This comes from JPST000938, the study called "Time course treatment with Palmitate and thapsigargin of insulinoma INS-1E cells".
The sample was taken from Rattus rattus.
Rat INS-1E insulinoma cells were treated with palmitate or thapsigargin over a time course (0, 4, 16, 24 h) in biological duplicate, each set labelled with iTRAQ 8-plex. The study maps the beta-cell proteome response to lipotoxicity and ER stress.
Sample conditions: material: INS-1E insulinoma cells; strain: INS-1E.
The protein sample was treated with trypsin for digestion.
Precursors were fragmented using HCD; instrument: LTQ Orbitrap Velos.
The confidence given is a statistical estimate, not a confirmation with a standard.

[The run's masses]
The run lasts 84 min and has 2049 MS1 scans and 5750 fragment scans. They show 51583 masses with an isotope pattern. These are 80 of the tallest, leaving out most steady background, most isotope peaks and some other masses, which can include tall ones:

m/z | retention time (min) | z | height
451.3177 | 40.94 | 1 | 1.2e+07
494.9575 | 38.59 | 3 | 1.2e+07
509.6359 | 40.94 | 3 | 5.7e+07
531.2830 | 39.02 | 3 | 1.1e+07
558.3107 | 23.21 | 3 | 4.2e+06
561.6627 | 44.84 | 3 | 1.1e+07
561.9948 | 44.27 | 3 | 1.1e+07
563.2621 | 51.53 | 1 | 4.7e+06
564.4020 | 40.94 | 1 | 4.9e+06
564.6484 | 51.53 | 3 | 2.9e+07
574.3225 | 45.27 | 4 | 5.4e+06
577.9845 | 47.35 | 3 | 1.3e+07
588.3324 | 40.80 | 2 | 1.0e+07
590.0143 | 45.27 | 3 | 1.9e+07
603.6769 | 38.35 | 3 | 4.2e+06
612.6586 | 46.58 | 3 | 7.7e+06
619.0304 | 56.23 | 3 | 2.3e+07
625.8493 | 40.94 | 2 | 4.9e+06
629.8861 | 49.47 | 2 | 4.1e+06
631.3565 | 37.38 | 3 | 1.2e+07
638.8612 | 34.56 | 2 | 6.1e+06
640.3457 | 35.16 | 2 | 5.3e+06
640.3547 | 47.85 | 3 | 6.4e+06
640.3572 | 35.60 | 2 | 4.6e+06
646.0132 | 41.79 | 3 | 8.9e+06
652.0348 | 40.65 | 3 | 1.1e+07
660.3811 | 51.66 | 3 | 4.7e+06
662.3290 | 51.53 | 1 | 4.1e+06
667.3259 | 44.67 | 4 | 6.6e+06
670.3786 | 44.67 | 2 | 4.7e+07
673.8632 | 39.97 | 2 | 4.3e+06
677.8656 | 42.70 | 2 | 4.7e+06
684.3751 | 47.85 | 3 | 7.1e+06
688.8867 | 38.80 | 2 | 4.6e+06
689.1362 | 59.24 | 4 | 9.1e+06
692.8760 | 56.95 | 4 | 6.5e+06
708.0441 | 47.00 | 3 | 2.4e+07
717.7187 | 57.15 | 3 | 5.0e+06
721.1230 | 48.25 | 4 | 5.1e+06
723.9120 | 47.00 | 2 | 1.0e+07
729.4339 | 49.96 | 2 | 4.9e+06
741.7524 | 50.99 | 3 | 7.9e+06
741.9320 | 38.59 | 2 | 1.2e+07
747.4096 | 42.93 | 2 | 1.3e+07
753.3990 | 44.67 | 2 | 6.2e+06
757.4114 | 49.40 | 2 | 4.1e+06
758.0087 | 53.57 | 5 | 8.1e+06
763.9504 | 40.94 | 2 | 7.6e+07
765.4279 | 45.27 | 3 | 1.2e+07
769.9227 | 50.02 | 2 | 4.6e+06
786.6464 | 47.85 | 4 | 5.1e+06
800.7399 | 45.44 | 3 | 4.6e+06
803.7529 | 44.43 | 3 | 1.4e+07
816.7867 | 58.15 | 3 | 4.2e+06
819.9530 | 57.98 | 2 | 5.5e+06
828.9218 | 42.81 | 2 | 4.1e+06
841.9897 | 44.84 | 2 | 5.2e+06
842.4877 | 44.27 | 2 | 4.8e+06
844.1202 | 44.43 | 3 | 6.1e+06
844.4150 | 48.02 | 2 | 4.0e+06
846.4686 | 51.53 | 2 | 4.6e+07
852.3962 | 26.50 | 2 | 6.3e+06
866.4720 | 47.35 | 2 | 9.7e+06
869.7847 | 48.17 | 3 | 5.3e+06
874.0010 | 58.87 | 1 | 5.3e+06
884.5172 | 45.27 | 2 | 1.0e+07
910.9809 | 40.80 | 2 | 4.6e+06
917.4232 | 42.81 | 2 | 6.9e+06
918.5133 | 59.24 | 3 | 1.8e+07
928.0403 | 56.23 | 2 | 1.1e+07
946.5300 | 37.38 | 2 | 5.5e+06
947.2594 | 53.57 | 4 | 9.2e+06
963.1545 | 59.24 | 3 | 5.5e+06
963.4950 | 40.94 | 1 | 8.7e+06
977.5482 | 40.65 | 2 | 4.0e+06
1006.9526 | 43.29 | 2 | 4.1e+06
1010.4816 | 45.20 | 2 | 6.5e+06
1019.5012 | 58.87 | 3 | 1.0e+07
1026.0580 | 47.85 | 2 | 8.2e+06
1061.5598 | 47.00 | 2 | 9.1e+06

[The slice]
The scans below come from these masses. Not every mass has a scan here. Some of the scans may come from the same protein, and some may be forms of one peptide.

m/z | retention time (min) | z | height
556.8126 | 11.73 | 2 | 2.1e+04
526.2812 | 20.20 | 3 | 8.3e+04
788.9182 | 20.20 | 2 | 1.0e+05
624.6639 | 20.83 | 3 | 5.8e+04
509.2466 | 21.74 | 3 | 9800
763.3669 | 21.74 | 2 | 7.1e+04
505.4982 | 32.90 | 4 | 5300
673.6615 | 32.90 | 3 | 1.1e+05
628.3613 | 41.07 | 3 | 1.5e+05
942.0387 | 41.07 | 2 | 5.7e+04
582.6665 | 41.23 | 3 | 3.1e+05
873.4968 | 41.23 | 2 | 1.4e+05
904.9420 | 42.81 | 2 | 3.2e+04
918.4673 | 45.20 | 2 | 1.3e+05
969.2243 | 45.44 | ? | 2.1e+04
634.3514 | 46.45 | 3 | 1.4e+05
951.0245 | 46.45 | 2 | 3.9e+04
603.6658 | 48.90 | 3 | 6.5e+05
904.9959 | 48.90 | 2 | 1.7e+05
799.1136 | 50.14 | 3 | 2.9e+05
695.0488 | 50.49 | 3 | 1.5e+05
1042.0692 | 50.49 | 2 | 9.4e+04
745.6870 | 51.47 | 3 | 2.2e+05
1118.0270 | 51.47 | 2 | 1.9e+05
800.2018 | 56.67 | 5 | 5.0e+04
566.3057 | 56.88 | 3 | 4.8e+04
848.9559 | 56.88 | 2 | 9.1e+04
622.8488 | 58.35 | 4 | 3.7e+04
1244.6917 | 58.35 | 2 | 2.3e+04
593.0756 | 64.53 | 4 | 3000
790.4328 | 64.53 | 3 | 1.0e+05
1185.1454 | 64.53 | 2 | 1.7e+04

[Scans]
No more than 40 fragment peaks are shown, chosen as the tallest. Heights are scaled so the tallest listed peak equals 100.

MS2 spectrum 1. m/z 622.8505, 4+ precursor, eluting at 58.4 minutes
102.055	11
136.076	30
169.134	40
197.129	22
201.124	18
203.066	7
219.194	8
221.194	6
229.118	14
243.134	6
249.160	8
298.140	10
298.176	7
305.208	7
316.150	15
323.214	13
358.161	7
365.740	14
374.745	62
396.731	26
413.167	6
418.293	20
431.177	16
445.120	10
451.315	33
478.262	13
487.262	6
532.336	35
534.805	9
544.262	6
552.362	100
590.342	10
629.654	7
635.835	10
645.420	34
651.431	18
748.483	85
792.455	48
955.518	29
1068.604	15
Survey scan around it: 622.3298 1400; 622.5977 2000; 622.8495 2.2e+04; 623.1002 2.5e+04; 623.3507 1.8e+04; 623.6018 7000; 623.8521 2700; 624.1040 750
Ion assignments:
- 451.32: y_1 +K(itraq8)
- 552.36: y_2 +T
- 651.43: y_3 +V
- 748.48: y_4 +P
- 374.75: y_4(2+)
- 418.29: b_1 +(itraq8)-L
- 532.34: b_2 +N
- 645.42: b_3 +L
- 792.46: b_4 +M(ox)
- 955.52: b_5 +Y
- 1068.60: b_6 +I
- 365.74: y_4-H2O(2+)
- 169.13: internal-PV-CO
- 197.13: internal-PV
- 201.12: internal-SI
- 203.07: internal-DS
- 229.12: internal-ID
- 243.13: internal-LE
- 298.14: internal-IDS-H2O
- 298.18: internal-PVT
- 316.15: internal-IDS
- 358.16: internal-DLE
- 431.18: internal-DSID
- 102.06: E immonium
- 136.08: Y immonium
- 305.21: cleaved tag
ID: (itraq8)-LNLM(ox)YIDSIDLEPVTK(itraq8)
Probability correct: 99%
Source protein: CTP synthase 2 (Ctps2, Q5U2N0, Rattus norvegicus)

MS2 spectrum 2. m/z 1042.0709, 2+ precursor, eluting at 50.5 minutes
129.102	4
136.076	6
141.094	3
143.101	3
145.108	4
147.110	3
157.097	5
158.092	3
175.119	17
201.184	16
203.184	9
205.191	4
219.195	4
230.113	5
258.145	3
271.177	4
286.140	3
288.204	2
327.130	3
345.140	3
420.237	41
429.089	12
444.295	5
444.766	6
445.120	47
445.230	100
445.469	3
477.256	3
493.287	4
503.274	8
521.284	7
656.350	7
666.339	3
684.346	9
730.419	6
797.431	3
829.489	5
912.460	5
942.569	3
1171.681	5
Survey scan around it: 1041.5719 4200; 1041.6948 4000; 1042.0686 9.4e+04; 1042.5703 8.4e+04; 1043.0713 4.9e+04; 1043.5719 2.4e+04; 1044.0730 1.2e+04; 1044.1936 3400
Ion assignments:
- 175.12: y_1 +R
- 288.20: y_2 +I
- 444.30: y_4 +GV
- 730.42: y_7 +GQT
- 829.49: y_8 +V
- 942.57: y_9 +I
- 1171.68: y_11 +TQ
- 420.24: b_1 +(itraq8)-D
- 521.28: b_2 +T
- 684.35: b_3 +Y
- 797.43: b_4 +L
- 912.46: b_5 +D
- 158.09: y_1-NH3
- 271.18: y_2-NH3
- 503.27: b_2-H2O
- 666.34: b_3-H2O
- 493.29: a_2
- 656.35: a_3
- 258.15: internal-TGV
- 327.13: internal-DTQ-H2O
- 345.14: internal-DTQ
- 136.08: Y immonium
ID: (itraq8)-DTYLDTQIVGQTGVIR
Probability correct: 99%
Source protein: Transcription elongation factor SPT5 (Supt5h, A0A8I5ZR84, Rattus norvegicus)

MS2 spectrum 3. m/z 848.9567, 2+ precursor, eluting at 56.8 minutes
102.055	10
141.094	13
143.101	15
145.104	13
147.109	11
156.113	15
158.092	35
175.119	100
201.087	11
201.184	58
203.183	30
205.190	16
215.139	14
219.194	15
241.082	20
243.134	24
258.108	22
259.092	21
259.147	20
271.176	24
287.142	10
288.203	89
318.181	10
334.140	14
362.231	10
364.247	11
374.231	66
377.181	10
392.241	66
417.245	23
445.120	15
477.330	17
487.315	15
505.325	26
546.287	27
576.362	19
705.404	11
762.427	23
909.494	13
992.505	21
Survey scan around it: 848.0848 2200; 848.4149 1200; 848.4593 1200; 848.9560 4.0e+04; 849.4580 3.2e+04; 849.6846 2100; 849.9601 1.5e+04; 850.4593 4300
Ion assignments:
- 175.12: y_1 +R
- 288.20: y_2 +L
- 417.25: y_3 +E
- 546.29: y_4 +E
- 992.51: y_8
- 392.24: b_1 +(itraq8)-S
- 505.33: b_2 +L
- 576.36: b_3 +A
- 705.40: b_4 +E
- 762.43: b_5 +G
- 909.49: b_6 +F
- 158.09: y_1-NH3
- 271.18: y_2-NH3
- 487.32: b_2-H2O
- 364.25: a_1
- 477.33: a_2
- 201.09: internal-AE
- 215.14: internal-LE-CO
- 241.08: internal-EE-H2O
- 243.13: internal-LE
- 258.11: internal-AEG
- 259.09: internal-EE
- 318.18: internal-GFL
- 334.14: internal-EGF
- 102.06: E immonium
ID: (itraq8)-SLAEGFLEEELR
Probability correct: 99%
Source protein: Single-strand selective monofunctional uracil-DNA glycosylase (Smug1, Q811Q1, Rattus norvegicus)

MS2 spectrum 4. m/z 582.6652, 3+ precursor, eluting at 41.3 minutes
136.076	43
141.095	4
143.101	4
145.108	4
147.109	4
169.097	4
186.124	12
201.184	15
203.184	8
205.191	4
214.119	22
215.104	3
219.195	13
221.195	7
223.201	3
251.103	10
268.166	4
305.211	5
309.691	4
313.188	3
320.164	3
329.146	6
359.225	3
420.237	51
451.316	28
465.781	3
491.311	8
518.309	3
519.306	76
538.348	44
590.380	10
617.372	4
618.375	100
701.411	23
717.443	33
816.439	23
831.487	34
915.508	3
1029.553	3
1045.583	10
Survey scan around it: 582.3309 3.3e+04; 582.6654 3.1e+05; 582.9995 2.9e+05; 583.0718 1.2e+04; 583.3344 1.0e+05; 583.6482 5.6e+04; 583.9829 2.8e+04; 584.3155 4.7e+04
Ion assignments:
- 451.32: y_1 +K(itraq8)
- 538.35: y_2 +S
- 701.41: y_3 +Y
- 816.44: y_4 +D
- 915.51: y_5 +V
- 1029.55: y_6 +N
- 420.24: b_1 +(itraq8)-D
- 519.31: b_2 +V
- 618.38: b_3 +V
- 717.44: b_4 +V
- 831.49: b_5 +N
- 1045.58: b_7 +VD
- 491.31: a_2
- 590.38: a_3
- 186.12: internal-VN-CO
- 214.12: internal-VN
- 215.10: internal-VD
- 251.10: internal-YS
- 313.19: internal-VVN
- 329.15: internal-NVD
- 136.08: Y immonium
- 305.21: cleaved tag
ID: (itraq8)-DVVVNVDYSK(itraq8)
Probability correct: 99%
Source protein: Solute carrier family 12 member 2 (Slc12a2, E9PTX9, Rattus norvegicus)

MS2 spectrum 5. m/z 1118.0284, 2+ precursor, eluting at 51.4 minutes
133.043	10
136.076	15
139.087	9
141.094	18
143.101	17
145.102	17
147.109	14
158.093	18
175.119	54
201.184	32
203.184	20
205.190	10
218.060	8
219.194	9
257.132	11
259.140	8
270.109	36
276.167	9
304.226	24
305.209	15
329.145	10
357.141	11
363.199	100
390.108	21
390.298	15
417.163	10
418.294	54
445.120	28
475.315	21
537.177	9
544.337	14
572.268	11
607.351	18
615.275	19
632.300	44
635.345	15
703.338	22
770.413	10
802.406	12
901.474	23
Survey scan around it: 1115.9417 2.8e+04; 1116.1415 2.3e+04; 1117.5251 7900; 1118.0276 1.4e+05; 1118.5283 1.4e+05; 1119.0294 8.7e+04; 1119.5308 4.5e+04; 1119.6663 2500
Ion assignments:
- 175.12: y_1 +R
- 276.17: y_2 +T
- 363.20: y_3 +S
- 632.30: y_6 +PGD
- 703.34: y_7 +A
- 802.41: y_8 +V
- 901.47: y_9 +V
- 418.29: b_1 +(itraq8)-L
- 475.32: b_2 +G
- 635.35: b_3 +C(cam)
- 158.09: y_1-NH3
- 259.14: y_2-NH3
- 615.28: y_6-NH3
- 390.30: a_1
- 607.35: a_3
- 218.06: internal-GC(cam)
- 270.11: internal-PGD
- 329.15: internal-NDV
- 357.14: internal-PGDS
- 390.11: internal-C(cam)ND
- 537.18: internal-FC(cam)ND
- 133.04: C(cam) immonium
- 136.08: Y immonium
- 305.21: cleaved tag
ID: (itraq8)-LGC(cam)YFC(cam)NDVVAPGDSTR
Probability correct: 99%
Source protein: Ubiquitin-like modifier-activating enzyme ATG7 (Atg7, Q641Y5, Rattus norvegicus)

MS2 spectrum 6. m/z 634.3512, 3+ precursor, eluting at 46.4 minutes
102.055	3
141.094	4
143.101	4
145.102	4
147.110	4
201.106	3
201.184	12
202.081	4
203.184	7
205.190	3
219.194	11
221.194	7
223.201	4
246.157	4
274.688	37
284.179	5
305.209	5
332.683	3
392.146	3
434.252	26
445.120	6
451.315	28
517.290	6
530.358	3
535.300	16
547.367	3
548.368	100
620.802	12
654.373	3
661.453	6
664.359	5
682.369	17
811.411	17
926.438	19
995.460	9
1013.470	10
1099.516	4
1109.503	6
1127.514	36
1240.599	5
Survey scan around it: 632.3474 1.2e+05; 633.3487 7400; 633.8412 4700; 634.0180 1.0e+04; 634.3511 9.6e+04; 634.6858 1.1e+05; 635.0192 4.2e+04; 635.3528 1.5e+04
Ion assignments:
- 451.32: y_1 +K(itraq8)
- 548.37: y_2 +P
- 274.69: y_2(2+)
- 661.45: y_3 +L
- 434.25: b_1 +(itraq8)-E
- 535.30: b_2 +T
- 682.37: b_3 +F
- 811.41: b_4 +E
- 926.44: b_5 +D
- 1013.47: b_6 +S
- 1127.51: b_7 +N
- 1240.60: b_8 +L
- 530.36: y_2-H2O
- 517.29: b_2-H2O
- 664.36: b_3-H2O
- 995.46: b_6-H2O
- 1109.50: b_7-H2O
- 654.37: a_3
- 1099.52: a_7
- 202.08: internal-SN
- 392.15: internal-FED
- 102.06: E immonium
- 305.21: cleaved tag
ID: (itraq8)-ETFEDSNLLPK(itraq8)
Probability correct: 99%
Source protein: Asparagine synthetase [glutamine-hydrolyzing] (Asns, P49088, Rattus norvegicus)

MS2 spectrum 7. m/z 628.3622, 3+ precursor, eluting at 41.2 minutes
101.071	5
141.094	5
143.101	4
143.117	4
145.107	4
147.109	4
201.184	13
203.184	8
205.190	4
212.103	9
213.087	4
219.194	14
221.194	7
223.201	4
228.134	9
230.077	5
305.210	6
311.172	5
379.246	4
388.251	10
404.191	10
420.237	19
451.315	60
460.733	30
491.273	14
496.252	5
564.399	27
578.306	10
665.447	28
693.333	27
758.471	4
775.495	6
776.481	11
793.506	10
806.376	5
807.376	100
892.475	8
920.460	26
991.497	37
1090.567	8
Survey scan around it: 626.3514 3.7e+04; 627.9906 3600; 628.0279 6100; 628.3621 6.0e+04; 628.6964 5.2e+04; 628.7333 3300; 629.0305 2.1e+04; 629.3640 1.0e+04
Ion assignments:
- 451.32: y_1 +K(itraq8)
- 564.40: y_2 +L
- 665.45: y_3 +T
- 793.51: y_4 +Q
- 420.24: b_1 +(itraq8)-D
- 491.27: b_2 +A
- 578.31: b_3 +S
- 693.33: b_4 +D
- 807.38: b_5 +N
- 920.46: b_6 +L
- 991.50: b_7 +A
- 1090.57: b_8 +V
- 775.50: y_4-H2O
- 776.48: y_4-NH3
- 388.25: y_4-H2O(2+)
- 892.48: a_6
- 228.13: internal-NL
- 230.08: internal-DN
- 101.07: Q immonium
- 305.21: cleaved tag
ID: (itraq8)-DASDNLAVQTLK(itraq8)
Probability correct: 99%
Source protein: eIF-2-alpha kinase GCN2 (Eif2ak4, D4A7V9, Rattus norvegicus)

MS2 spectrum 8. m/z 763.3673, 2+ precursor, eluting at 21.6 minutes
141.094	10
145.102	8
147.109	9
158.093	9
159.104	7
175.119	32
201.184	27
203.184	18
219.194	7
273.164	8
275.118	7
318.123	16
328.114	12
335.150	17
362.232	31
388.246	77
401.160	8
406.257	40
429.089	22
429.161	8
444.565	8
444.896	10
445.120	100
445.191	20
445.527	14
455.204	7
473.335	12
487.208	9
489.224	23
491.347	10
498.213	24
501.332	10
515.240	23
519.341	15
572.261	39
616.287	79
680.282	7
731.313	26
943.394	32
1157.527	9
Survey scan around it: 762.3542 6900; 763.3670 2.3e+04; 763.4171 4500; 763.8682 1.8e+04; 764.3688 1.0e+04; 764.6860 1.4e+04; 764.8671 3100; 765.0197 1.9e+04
Ion assignments:
- 175.12: y_1 +R
- 335.15: y_2 +C(cam)
- 680.28: y_5 +TPM(ox)
- 406.26: b_1 +(itraq8)-T
- 519.34: b_2 +I
- 158.09: y_1-NH3
- 318.12: y_2-NH3
- 515.24: y_4-CH4SO
- 616.29: y_5-CH4SO
- 731.31: y_6-CH4SO
- 943.39: y_8-CH4SO
- 501.33: b_2-H2O
- 491.35: a_2
ID: (itraq8)-TIPDDTPM(ox)C(cam)R
Probability correct: 99%
Source protein: RPTOR independent companion of MTOR, complex 2 (Rictor, A0A8I5ZNG4, Rattus norvegicus)

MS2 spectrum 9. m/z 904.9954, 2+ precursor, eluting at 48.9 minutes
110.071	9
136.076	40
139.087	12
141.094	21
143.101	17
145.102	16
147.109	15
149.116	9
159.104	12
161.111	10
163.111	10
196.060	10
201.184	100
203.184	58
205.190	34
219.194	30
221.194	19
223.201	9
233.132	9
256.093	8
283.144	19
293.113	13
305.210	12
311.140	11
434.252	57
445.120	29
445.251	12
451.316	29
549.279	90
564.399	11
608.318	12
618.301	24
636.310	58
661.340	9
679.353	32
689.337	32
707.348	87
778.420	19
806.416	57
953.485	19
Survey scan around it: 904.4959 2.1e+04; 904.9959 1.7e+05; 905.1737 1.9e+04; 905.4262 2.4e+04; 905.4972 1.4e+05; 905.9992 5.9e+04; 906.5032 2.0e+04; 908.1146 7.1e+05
Ion assignments:
- 451.32: y_1 +K(itraq8)
- 564.40: y_2 +L
- 434.25: b_1 +(itraq8)-E
- 549.28: b_2 +D
- 636.31: b_3 +S
- 707.35: b_4 +A
- 806.42: b_5 +V
- 953.49: b_6 +F
- 618.30: b_3-H2O
- 689.34: b_4-H2O
- 608.32: a_3
- 679.35: a_4
- 778.42: a_5
- 283.14: internal-FY-CO
- 293.11: internal-YE
- 311.14: internal-FY
- 136.08: Y immonium
- 305.21: cleaved tag
ID: (itraq8)-EDSAVFYELK(itraq8)
Probability correct: 99%
Source protein: Probable ATP-dependent RNA helicase DDX23 (Ddx23, A6KC96, Rattus norvegicus)

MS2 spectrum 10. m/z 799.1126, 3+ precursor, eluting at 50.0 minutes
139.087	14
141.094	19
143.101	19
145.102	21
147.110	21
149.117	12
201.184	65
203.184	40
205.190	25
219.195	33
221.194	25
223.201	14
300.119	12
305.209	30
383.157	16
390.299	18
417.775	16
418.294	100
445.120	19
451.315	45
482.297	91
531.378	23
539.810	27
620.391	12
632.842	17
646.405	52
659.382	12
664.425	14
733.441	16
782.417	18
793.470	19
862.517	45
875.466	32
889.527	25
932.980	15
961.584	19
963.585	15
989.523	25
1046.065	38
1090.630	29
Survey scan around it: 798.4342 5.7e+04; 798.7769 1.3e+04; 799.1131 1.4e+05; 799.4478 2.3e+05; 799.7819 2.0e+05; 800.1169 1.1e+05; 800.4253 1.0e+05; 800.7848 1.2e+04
Ion assignments:
- 451.32: y_1 +K(itraq8)
- 417.78: y_4(2+) +RLN
- 963.59: y_5 +E
- 482.30: y_5(2+)
- 539.81: y_6(2+) +D
- 632.84: y_8(2+) +AD
- 782.42: y_11(2+) +GIE
- 875.47: y_13(2+) +SV
- 932.98: y_14(2+) +D
- 989.52: y_15(2+) +L
- 418.29: b_1 +(itraq8)-I
- 531.38: b_2 +L
- 646.41: b_3 +D
- 733.44: b_4 +S
- 889.53: b_6 +VG
- 390.30: a_1
- 305.21: cleaved tag
ID: (itraq8)-ILDSVGIEADDERLNK(itraq8)
Probability correct: 99%
Source protein: Large ribosomal subunit protein P2 (Rplp2, P02401, Rattus norvegicus)

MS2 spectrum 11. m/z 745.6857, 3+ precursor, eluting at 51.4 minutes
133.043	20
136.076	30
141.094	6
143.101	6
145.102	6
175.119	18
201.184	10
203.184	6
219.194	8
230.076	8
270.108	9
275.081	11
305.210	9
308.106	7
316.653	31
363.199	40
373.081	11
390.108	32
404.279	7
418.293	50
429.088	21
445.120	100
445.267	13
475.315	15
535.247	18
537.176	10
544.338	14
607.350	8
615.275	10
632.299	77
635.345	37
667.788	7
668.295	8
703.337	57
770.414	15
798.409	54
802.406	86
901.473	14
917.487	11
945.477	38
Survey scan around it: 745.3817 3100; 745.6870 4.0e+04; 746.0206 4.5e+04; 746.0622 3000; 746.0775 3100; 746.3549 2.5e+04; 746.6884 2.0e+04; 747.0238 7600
The same neutral mass as scan 5, at another charge and at about the same time. Shared peaks include that scan's b_2, b_3, y_1, y_3, y_6, y_7, y_8 and y_9.
Ion assignments:
- 175.12: y_1 +R
- 363.20: y_3 +ST
- 535.25: y_5 +GD
- 632.30: y_6 +P
- 316.65: y_6(2+)
- 703.34: y_7 +A
- 802.41: y_8 +V
- 901.47: y_9 +V
- 418.29: b_1 +(itraq8)-L
- 475.32: b_2 +G
- 635.35: b_3 +C(cam)
- 798.41: b_4 +Y
- 945.48: b_5 +F
- 615.28: y_6-NH3
- 607.35: a_3
- 770.41: a_4
- 917.49: a_5
- 230.08: internal-ND
- 270.11: internal-PGD
- 275.08: internal-C(cam)N
- 308.11: internal-FC(cam)
- 390.11: internal-C(cam)ND
- 537.18: internal-FC(cam)ND
- 133.04: C(cam) immonium
- 136.08: Y immonium
- 305.21: cleaved tag
ID: (itraq8)-LGC(cam)YFC(cam)NDVVAPGDSTR
Probability correct: 99%
Source protein: Ubiquitin-like modifier-activating enzyme ATG7 (Atg7, Q641Y5, Rattus norvegicus)

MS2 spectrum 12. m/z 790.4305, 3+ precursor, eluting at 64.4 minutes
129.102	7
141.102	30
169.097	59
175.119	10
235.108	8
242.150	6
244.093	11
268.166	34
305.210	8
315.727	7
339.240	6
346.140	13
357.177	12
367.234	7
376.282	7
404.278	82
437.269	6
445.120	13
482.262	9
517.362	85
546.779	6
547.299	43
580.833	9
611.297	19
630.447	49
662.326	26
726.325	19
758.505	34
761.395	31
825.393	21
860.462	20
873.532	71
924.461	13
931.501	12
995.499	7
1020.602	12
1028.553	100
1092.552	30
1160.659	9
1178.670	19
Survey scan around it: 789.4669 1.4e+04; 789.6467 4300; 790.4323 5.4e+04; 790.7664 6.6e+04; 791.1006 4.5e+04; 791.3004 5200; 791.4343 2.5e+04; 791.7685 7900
Ion assignments:
- 175.12: y_1 +R
- 611.30: y_5
- 726.33: y_6 +D
- 825.39: y_7 +V
- 924.46: y_8 +V
- 995.50: y_9 +A
- 1092.55: y_10 +P
- 546.78: y_10(2+)
- 404.28: b_1 +(itraq8)-V
- 517.36: b_2 +I
- 630.45: b_3 +L
- 758.51: b_4 +Q
- 873.53: b_5 +D
- 1020.60: b_6 +F
- 1178.67: b_8 +TG
- 547.30: y_5-CH4SO
- 662.33: y_6-CH4SO
- 761.40: y_7-CH4SO
- 860.46: y_8-CH4SO
- 931.50: y_9-CH4SO
- 1028.55: y_10-CH4SO
- 1160.66: b_8-H2O
- 376.28: a_1
- 141.10: internal-PA-CO
- 169.10: internal-PA
- 242.15: internal-LQ
- 244.09: internal-QD
- 268.17: internal-VPA
- 357.18: internal-LQD
- 367.23: internal-VPAV
- 482.26: internal-PAVVD
- 305.21: cleaved tag
ID: (itraq8)-VILQDFTGVPAVVDFAAM(ox)R
Probability correct: 99%
Source protein: Cytoplasmic aconitate hydratase (Aco1, Q63270, Rattus norvegicus)

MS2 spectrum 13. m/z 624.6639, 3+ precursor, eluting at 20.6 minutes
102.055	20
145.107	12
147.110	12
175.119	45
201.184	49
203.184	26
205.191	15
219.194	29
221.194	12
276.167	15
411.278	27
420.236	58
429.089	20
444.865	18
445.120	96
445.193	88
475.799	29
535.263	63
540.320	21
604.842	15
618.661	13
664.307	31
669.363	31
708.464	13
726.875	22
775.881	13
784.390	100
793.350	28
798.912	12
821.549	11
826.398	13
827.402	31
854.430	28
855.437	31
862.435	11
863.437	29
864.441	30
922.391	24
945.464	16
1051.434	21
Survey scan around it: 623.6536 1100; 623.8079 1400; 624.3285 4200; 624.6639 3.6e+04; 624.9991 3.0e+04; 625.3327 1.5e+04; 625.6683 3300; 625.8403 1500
Ion assignments:
- 175.12: y_1 +R
- 276.17: y_2 +T
- 708.46: y_3 +K(itraq8)
- 821.55: y_4 +L
- 411.28: y_4(2+)
- 475.80: y_5(2+) +E
- 540.32: y_6(2+) +E
- 604.84: y_7(2+) +E
- 669.36: y_8(2+) +E
- 726.88: y_9(2+) +D
- 420.24: b_1 +(itraq8)-D
- 535.26: b_2 +D
- 664.31: b_3 +E
- 793.35: b_4 +E
- 922.39: b_5 +E
- 1051.43: b_6 +E
- 798.91: b_8(2+) +LK(itraq8)
- 618.66: precursor-H2O(3+)
- 102.06: E immonium
ID: (itraq8)-DDEEEELK(itraq8)TR
Probability correct: 99%
Source protein: Beta-catenin-like protein 1 (Ctnnbl1, Q4V8K2, Rattus norvegicus)

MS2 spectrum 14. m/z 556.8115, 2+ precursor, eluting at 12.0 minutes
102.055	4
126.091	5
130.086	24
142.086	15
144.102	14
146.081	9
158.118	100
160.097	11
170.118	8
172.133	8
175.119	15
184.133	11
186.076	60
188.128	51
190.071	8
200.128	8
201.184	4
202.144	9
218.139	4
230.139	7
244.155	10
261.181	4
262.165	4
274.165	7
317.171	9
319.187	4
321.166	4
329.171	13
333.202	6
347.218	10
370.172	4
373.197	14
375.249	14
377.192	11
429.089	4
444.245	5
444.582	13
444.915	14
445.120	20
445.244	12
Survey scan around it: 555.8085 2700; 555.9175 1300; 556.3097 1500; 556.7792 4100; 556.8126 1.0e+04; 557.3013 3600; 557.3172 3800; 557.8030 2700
Ion assignments: -
ID: no reliable match

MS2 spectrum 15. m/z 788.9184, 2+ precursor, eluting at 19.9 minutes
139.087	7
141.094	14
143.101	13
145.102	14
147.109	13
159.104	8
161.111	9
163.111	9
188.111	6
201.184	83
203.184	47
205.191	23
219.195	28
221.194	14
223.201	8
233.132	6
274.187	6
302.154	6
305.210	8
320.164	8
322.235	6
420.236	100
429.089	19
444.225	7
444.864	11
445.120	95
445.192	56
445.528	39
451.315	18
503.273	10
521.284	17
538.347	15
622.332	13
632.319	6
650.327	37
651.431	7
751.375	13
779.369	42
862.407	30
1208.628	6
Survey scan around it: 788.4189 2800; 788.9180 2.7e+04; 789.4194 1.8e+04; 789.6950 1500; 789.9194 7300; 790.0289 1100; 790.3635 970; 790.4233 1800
Ion assignments:
- 451.32: y_1 +K(itraq8)
- 538.35: y_2 +S
- 651.43: y_3 +L
- 420.24: b_1 +(itraq8)-D
- 521.28: b_2 +T
- 650.33: b_3 +E
- 779.37: b_4 +E
- 503.27: b_2-H2O
- 632.32: b_3-H2O
- 862.41: b_5-CH4SO
- 622.33: a_3
- 751.38: a_4
- 305.21: cleaved tag
ID: (itraq8)-DTEEM(ox)LSK(itraq8)
Probability correct: 99%
Source protein: Charged multivesicular body protein 4B (Chmp4b, A0A8I5ZP83, Rattus norvegicus)

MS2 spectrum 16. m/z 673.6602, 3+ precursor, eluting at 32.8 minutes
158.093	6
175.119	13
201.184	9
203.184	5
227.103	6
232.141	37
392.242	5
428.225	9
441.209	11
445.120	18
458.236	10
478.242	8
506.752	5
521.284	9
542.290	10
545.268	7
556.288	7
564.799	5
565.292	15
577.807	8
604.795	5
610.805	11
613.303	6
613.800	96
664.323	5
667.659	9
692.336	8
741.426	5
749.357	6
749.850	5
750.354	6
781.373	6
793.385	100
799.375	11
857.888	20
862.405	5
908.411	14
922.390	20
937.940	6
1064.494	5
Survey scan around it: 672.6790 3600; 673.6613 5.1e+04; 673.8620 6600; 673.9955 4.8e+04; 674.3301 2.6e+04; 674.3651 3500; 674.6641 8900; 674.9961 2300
Ion assignments:
- 175.12: y_1 +R
- 232.14: y_2 +G
- 458.24: y_4 +PE
- 545.27: y_5 +S
- 692.34: y_6 +F
- 793.39: y_7 +T
- 908.41: y_8 +N(deam)
- 1064.49: y_10 +GV
- 610.81: y_11(2+) +R
- 749.85: y_13(2+) +YD
- 392.24: b_1 +(itraq8)-S
- 521.28: b_2 +E
- 799.38: b_4 +YD
- 478.24: b_5(2+) +R
- 506.75: b_6(2+) +G
- 556.29: b_7(2+) +V
- 613.80: b_8(2+) +N(deam)
- 664.32: b_9(2+) +T
- 781.37: b_11(2+) +FS
- 158.09: y_1-NH3
- 441.21: y_4-NH3
- 604.80: b_8-H2O(2+)
- 667.66: precursor-H2O(3+)
- 227.10: internal-PE
- 428.23: internal-DRGV
- 750.35: y_13(2+)+i
ID: (itraq8)-SEYDRGVN(deam)TFSPEGR
Probability correct: 99%
Source protein: Proteasome subunit alpha type (Psma5, F7FLA6, Rattus norvegicus)

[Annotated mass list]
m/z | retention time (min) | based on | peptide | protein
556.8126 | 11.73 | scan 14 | unknown | -
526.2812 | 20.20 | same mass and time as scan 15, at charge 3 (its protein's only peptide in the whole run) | (itraq8)-DTEEM(ox)LSK(itraq8) | Chmp4b (rests on one peptide)
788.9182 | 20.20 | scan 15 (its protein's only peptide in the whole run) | (itraq8)-DTEEM(ox)LSK(itraq8) | Chmp4b (rests on one peptide)
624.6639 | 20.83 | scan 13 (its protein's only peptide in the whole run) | (itraq8)-DDEEEELK(itraq8)TR | Ctnnbl1 (rests on one peptide)
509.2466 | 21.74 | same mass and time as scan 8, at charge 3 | (itraq8)-TIPDDTPM(ox)C(cam)R | Rictor
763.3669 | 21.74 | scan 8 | (itraq8)-TIPDDTPM(ox)C(cam)R | Rictor
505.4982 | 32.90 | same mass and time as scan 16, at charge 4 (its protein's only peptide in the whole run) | (itraq8)-SEYDRGVN(deam)TFSPEGR | Psma5 (rests on one peptide)
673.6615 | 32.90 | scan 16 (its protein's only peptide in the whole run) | (itraq8)-SEYDRGVN(deam)TFSPEGR | Psma5 (rests on one peptide)
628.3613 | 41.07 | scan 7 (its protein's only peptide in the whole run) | (itraq8)-DASDNLAVQTLK(itraq8) | Eif2ak4 (rests on one peptide)
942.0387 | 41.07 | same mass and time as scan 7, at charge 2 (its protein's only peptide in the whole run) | (itraq8)-DASDNLAVQTLK(itraq8) | Eif2ak4 (rests on one peptide)
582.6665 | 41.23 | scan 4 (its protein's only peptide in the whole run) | (itraq8)-DVVVNVDYSK(itraq8) | Slc12a2 (rests on one peptide)
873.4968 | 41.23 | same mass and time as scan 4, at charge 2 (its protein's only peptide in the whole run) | (itraq8)-DVVVNVDYSK(itraq8) | Slc12a2 (rests on one peptide)
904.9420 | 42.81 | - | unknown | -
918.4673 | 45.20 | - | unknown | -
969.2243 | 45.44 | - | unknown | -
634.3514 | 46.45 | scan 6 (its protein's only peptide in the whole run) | (itraq8)-ETFEDSNLLPK(itraq8) | Asns (rests on one peptide)
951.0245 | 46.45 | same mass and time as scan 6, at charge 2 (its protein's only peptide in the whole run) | (itraq8)-ETFEDSNLLPK(itraq8) | Asns (rests on one peptide)
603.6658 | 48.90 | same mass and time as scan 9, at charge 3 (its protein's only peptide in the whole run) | (itraq8)-EDSAVFYELK(itraq8) | Ddx23 (rests on one peptide)
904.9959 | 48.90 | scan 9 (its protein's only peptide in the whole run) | (itraq8)-EDSAVFYELK(itraq8) | Ddx23 (rests on one peptide)
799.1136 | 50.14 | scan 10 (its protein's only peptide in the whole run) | (itraq8)-ILDSVGIEADDERLNK(itraq8) | Rplp2 (rests on one peptide)
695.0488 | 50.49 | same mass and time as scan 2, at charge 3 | (itraq8)-DTYLDTQIVGQTGVIR | Supt5h
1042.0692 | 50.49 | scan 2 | (itraq8)-DTYLDTQIVGQTGVIR | Supt5h
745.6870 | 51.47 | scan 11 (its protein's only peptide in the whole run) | (itraq8)-LGC(cam)YFC(cam)NDVVAPGDSTR | Atg7 (rests on one peptide)
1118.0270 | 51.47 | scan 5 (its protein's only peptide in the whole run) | (itraq8)-LGC(cam)YFC(cam)NDVVAPGDSTR | Atg7 (rests on one peptide)
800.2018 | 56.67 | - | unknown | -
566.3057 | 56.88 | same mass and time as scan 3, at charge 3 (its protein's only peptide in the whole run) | (itraq8)-SLAEGFLEEELR | Smug1 (rests on one peptide)
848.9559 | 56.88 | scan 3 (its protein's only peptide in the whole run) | (itraq8)-SLAEGFLEEELR | Smug1 (rests on one peptide)
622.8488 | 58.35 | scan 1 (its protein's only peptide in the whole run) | (itraq8)-LNLM(ox)YIDSIDLEPVTK(itraq8) | Ctps2 (rests on one peptide)
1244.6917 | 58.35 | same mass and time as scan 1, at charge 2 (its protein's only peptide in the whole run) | (itraq8)-LNLM(ox)YIDSIDLEPVTK(itraq8) | Ctps2 (rests on one peptide)
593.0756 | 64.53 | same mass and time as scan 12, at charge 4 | (itraq8)-VILQDFTGVPAVVDFAAM(ox)R | Aco1
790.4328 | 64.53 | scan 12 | (itraq8)-VILQDFTGVPAVVDFAAM(ox)R | Aco1
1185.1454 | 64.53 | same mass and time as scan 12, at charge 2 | (itraq8)-VILQDFTGVPAVVDFAAM(ox)R | Aco1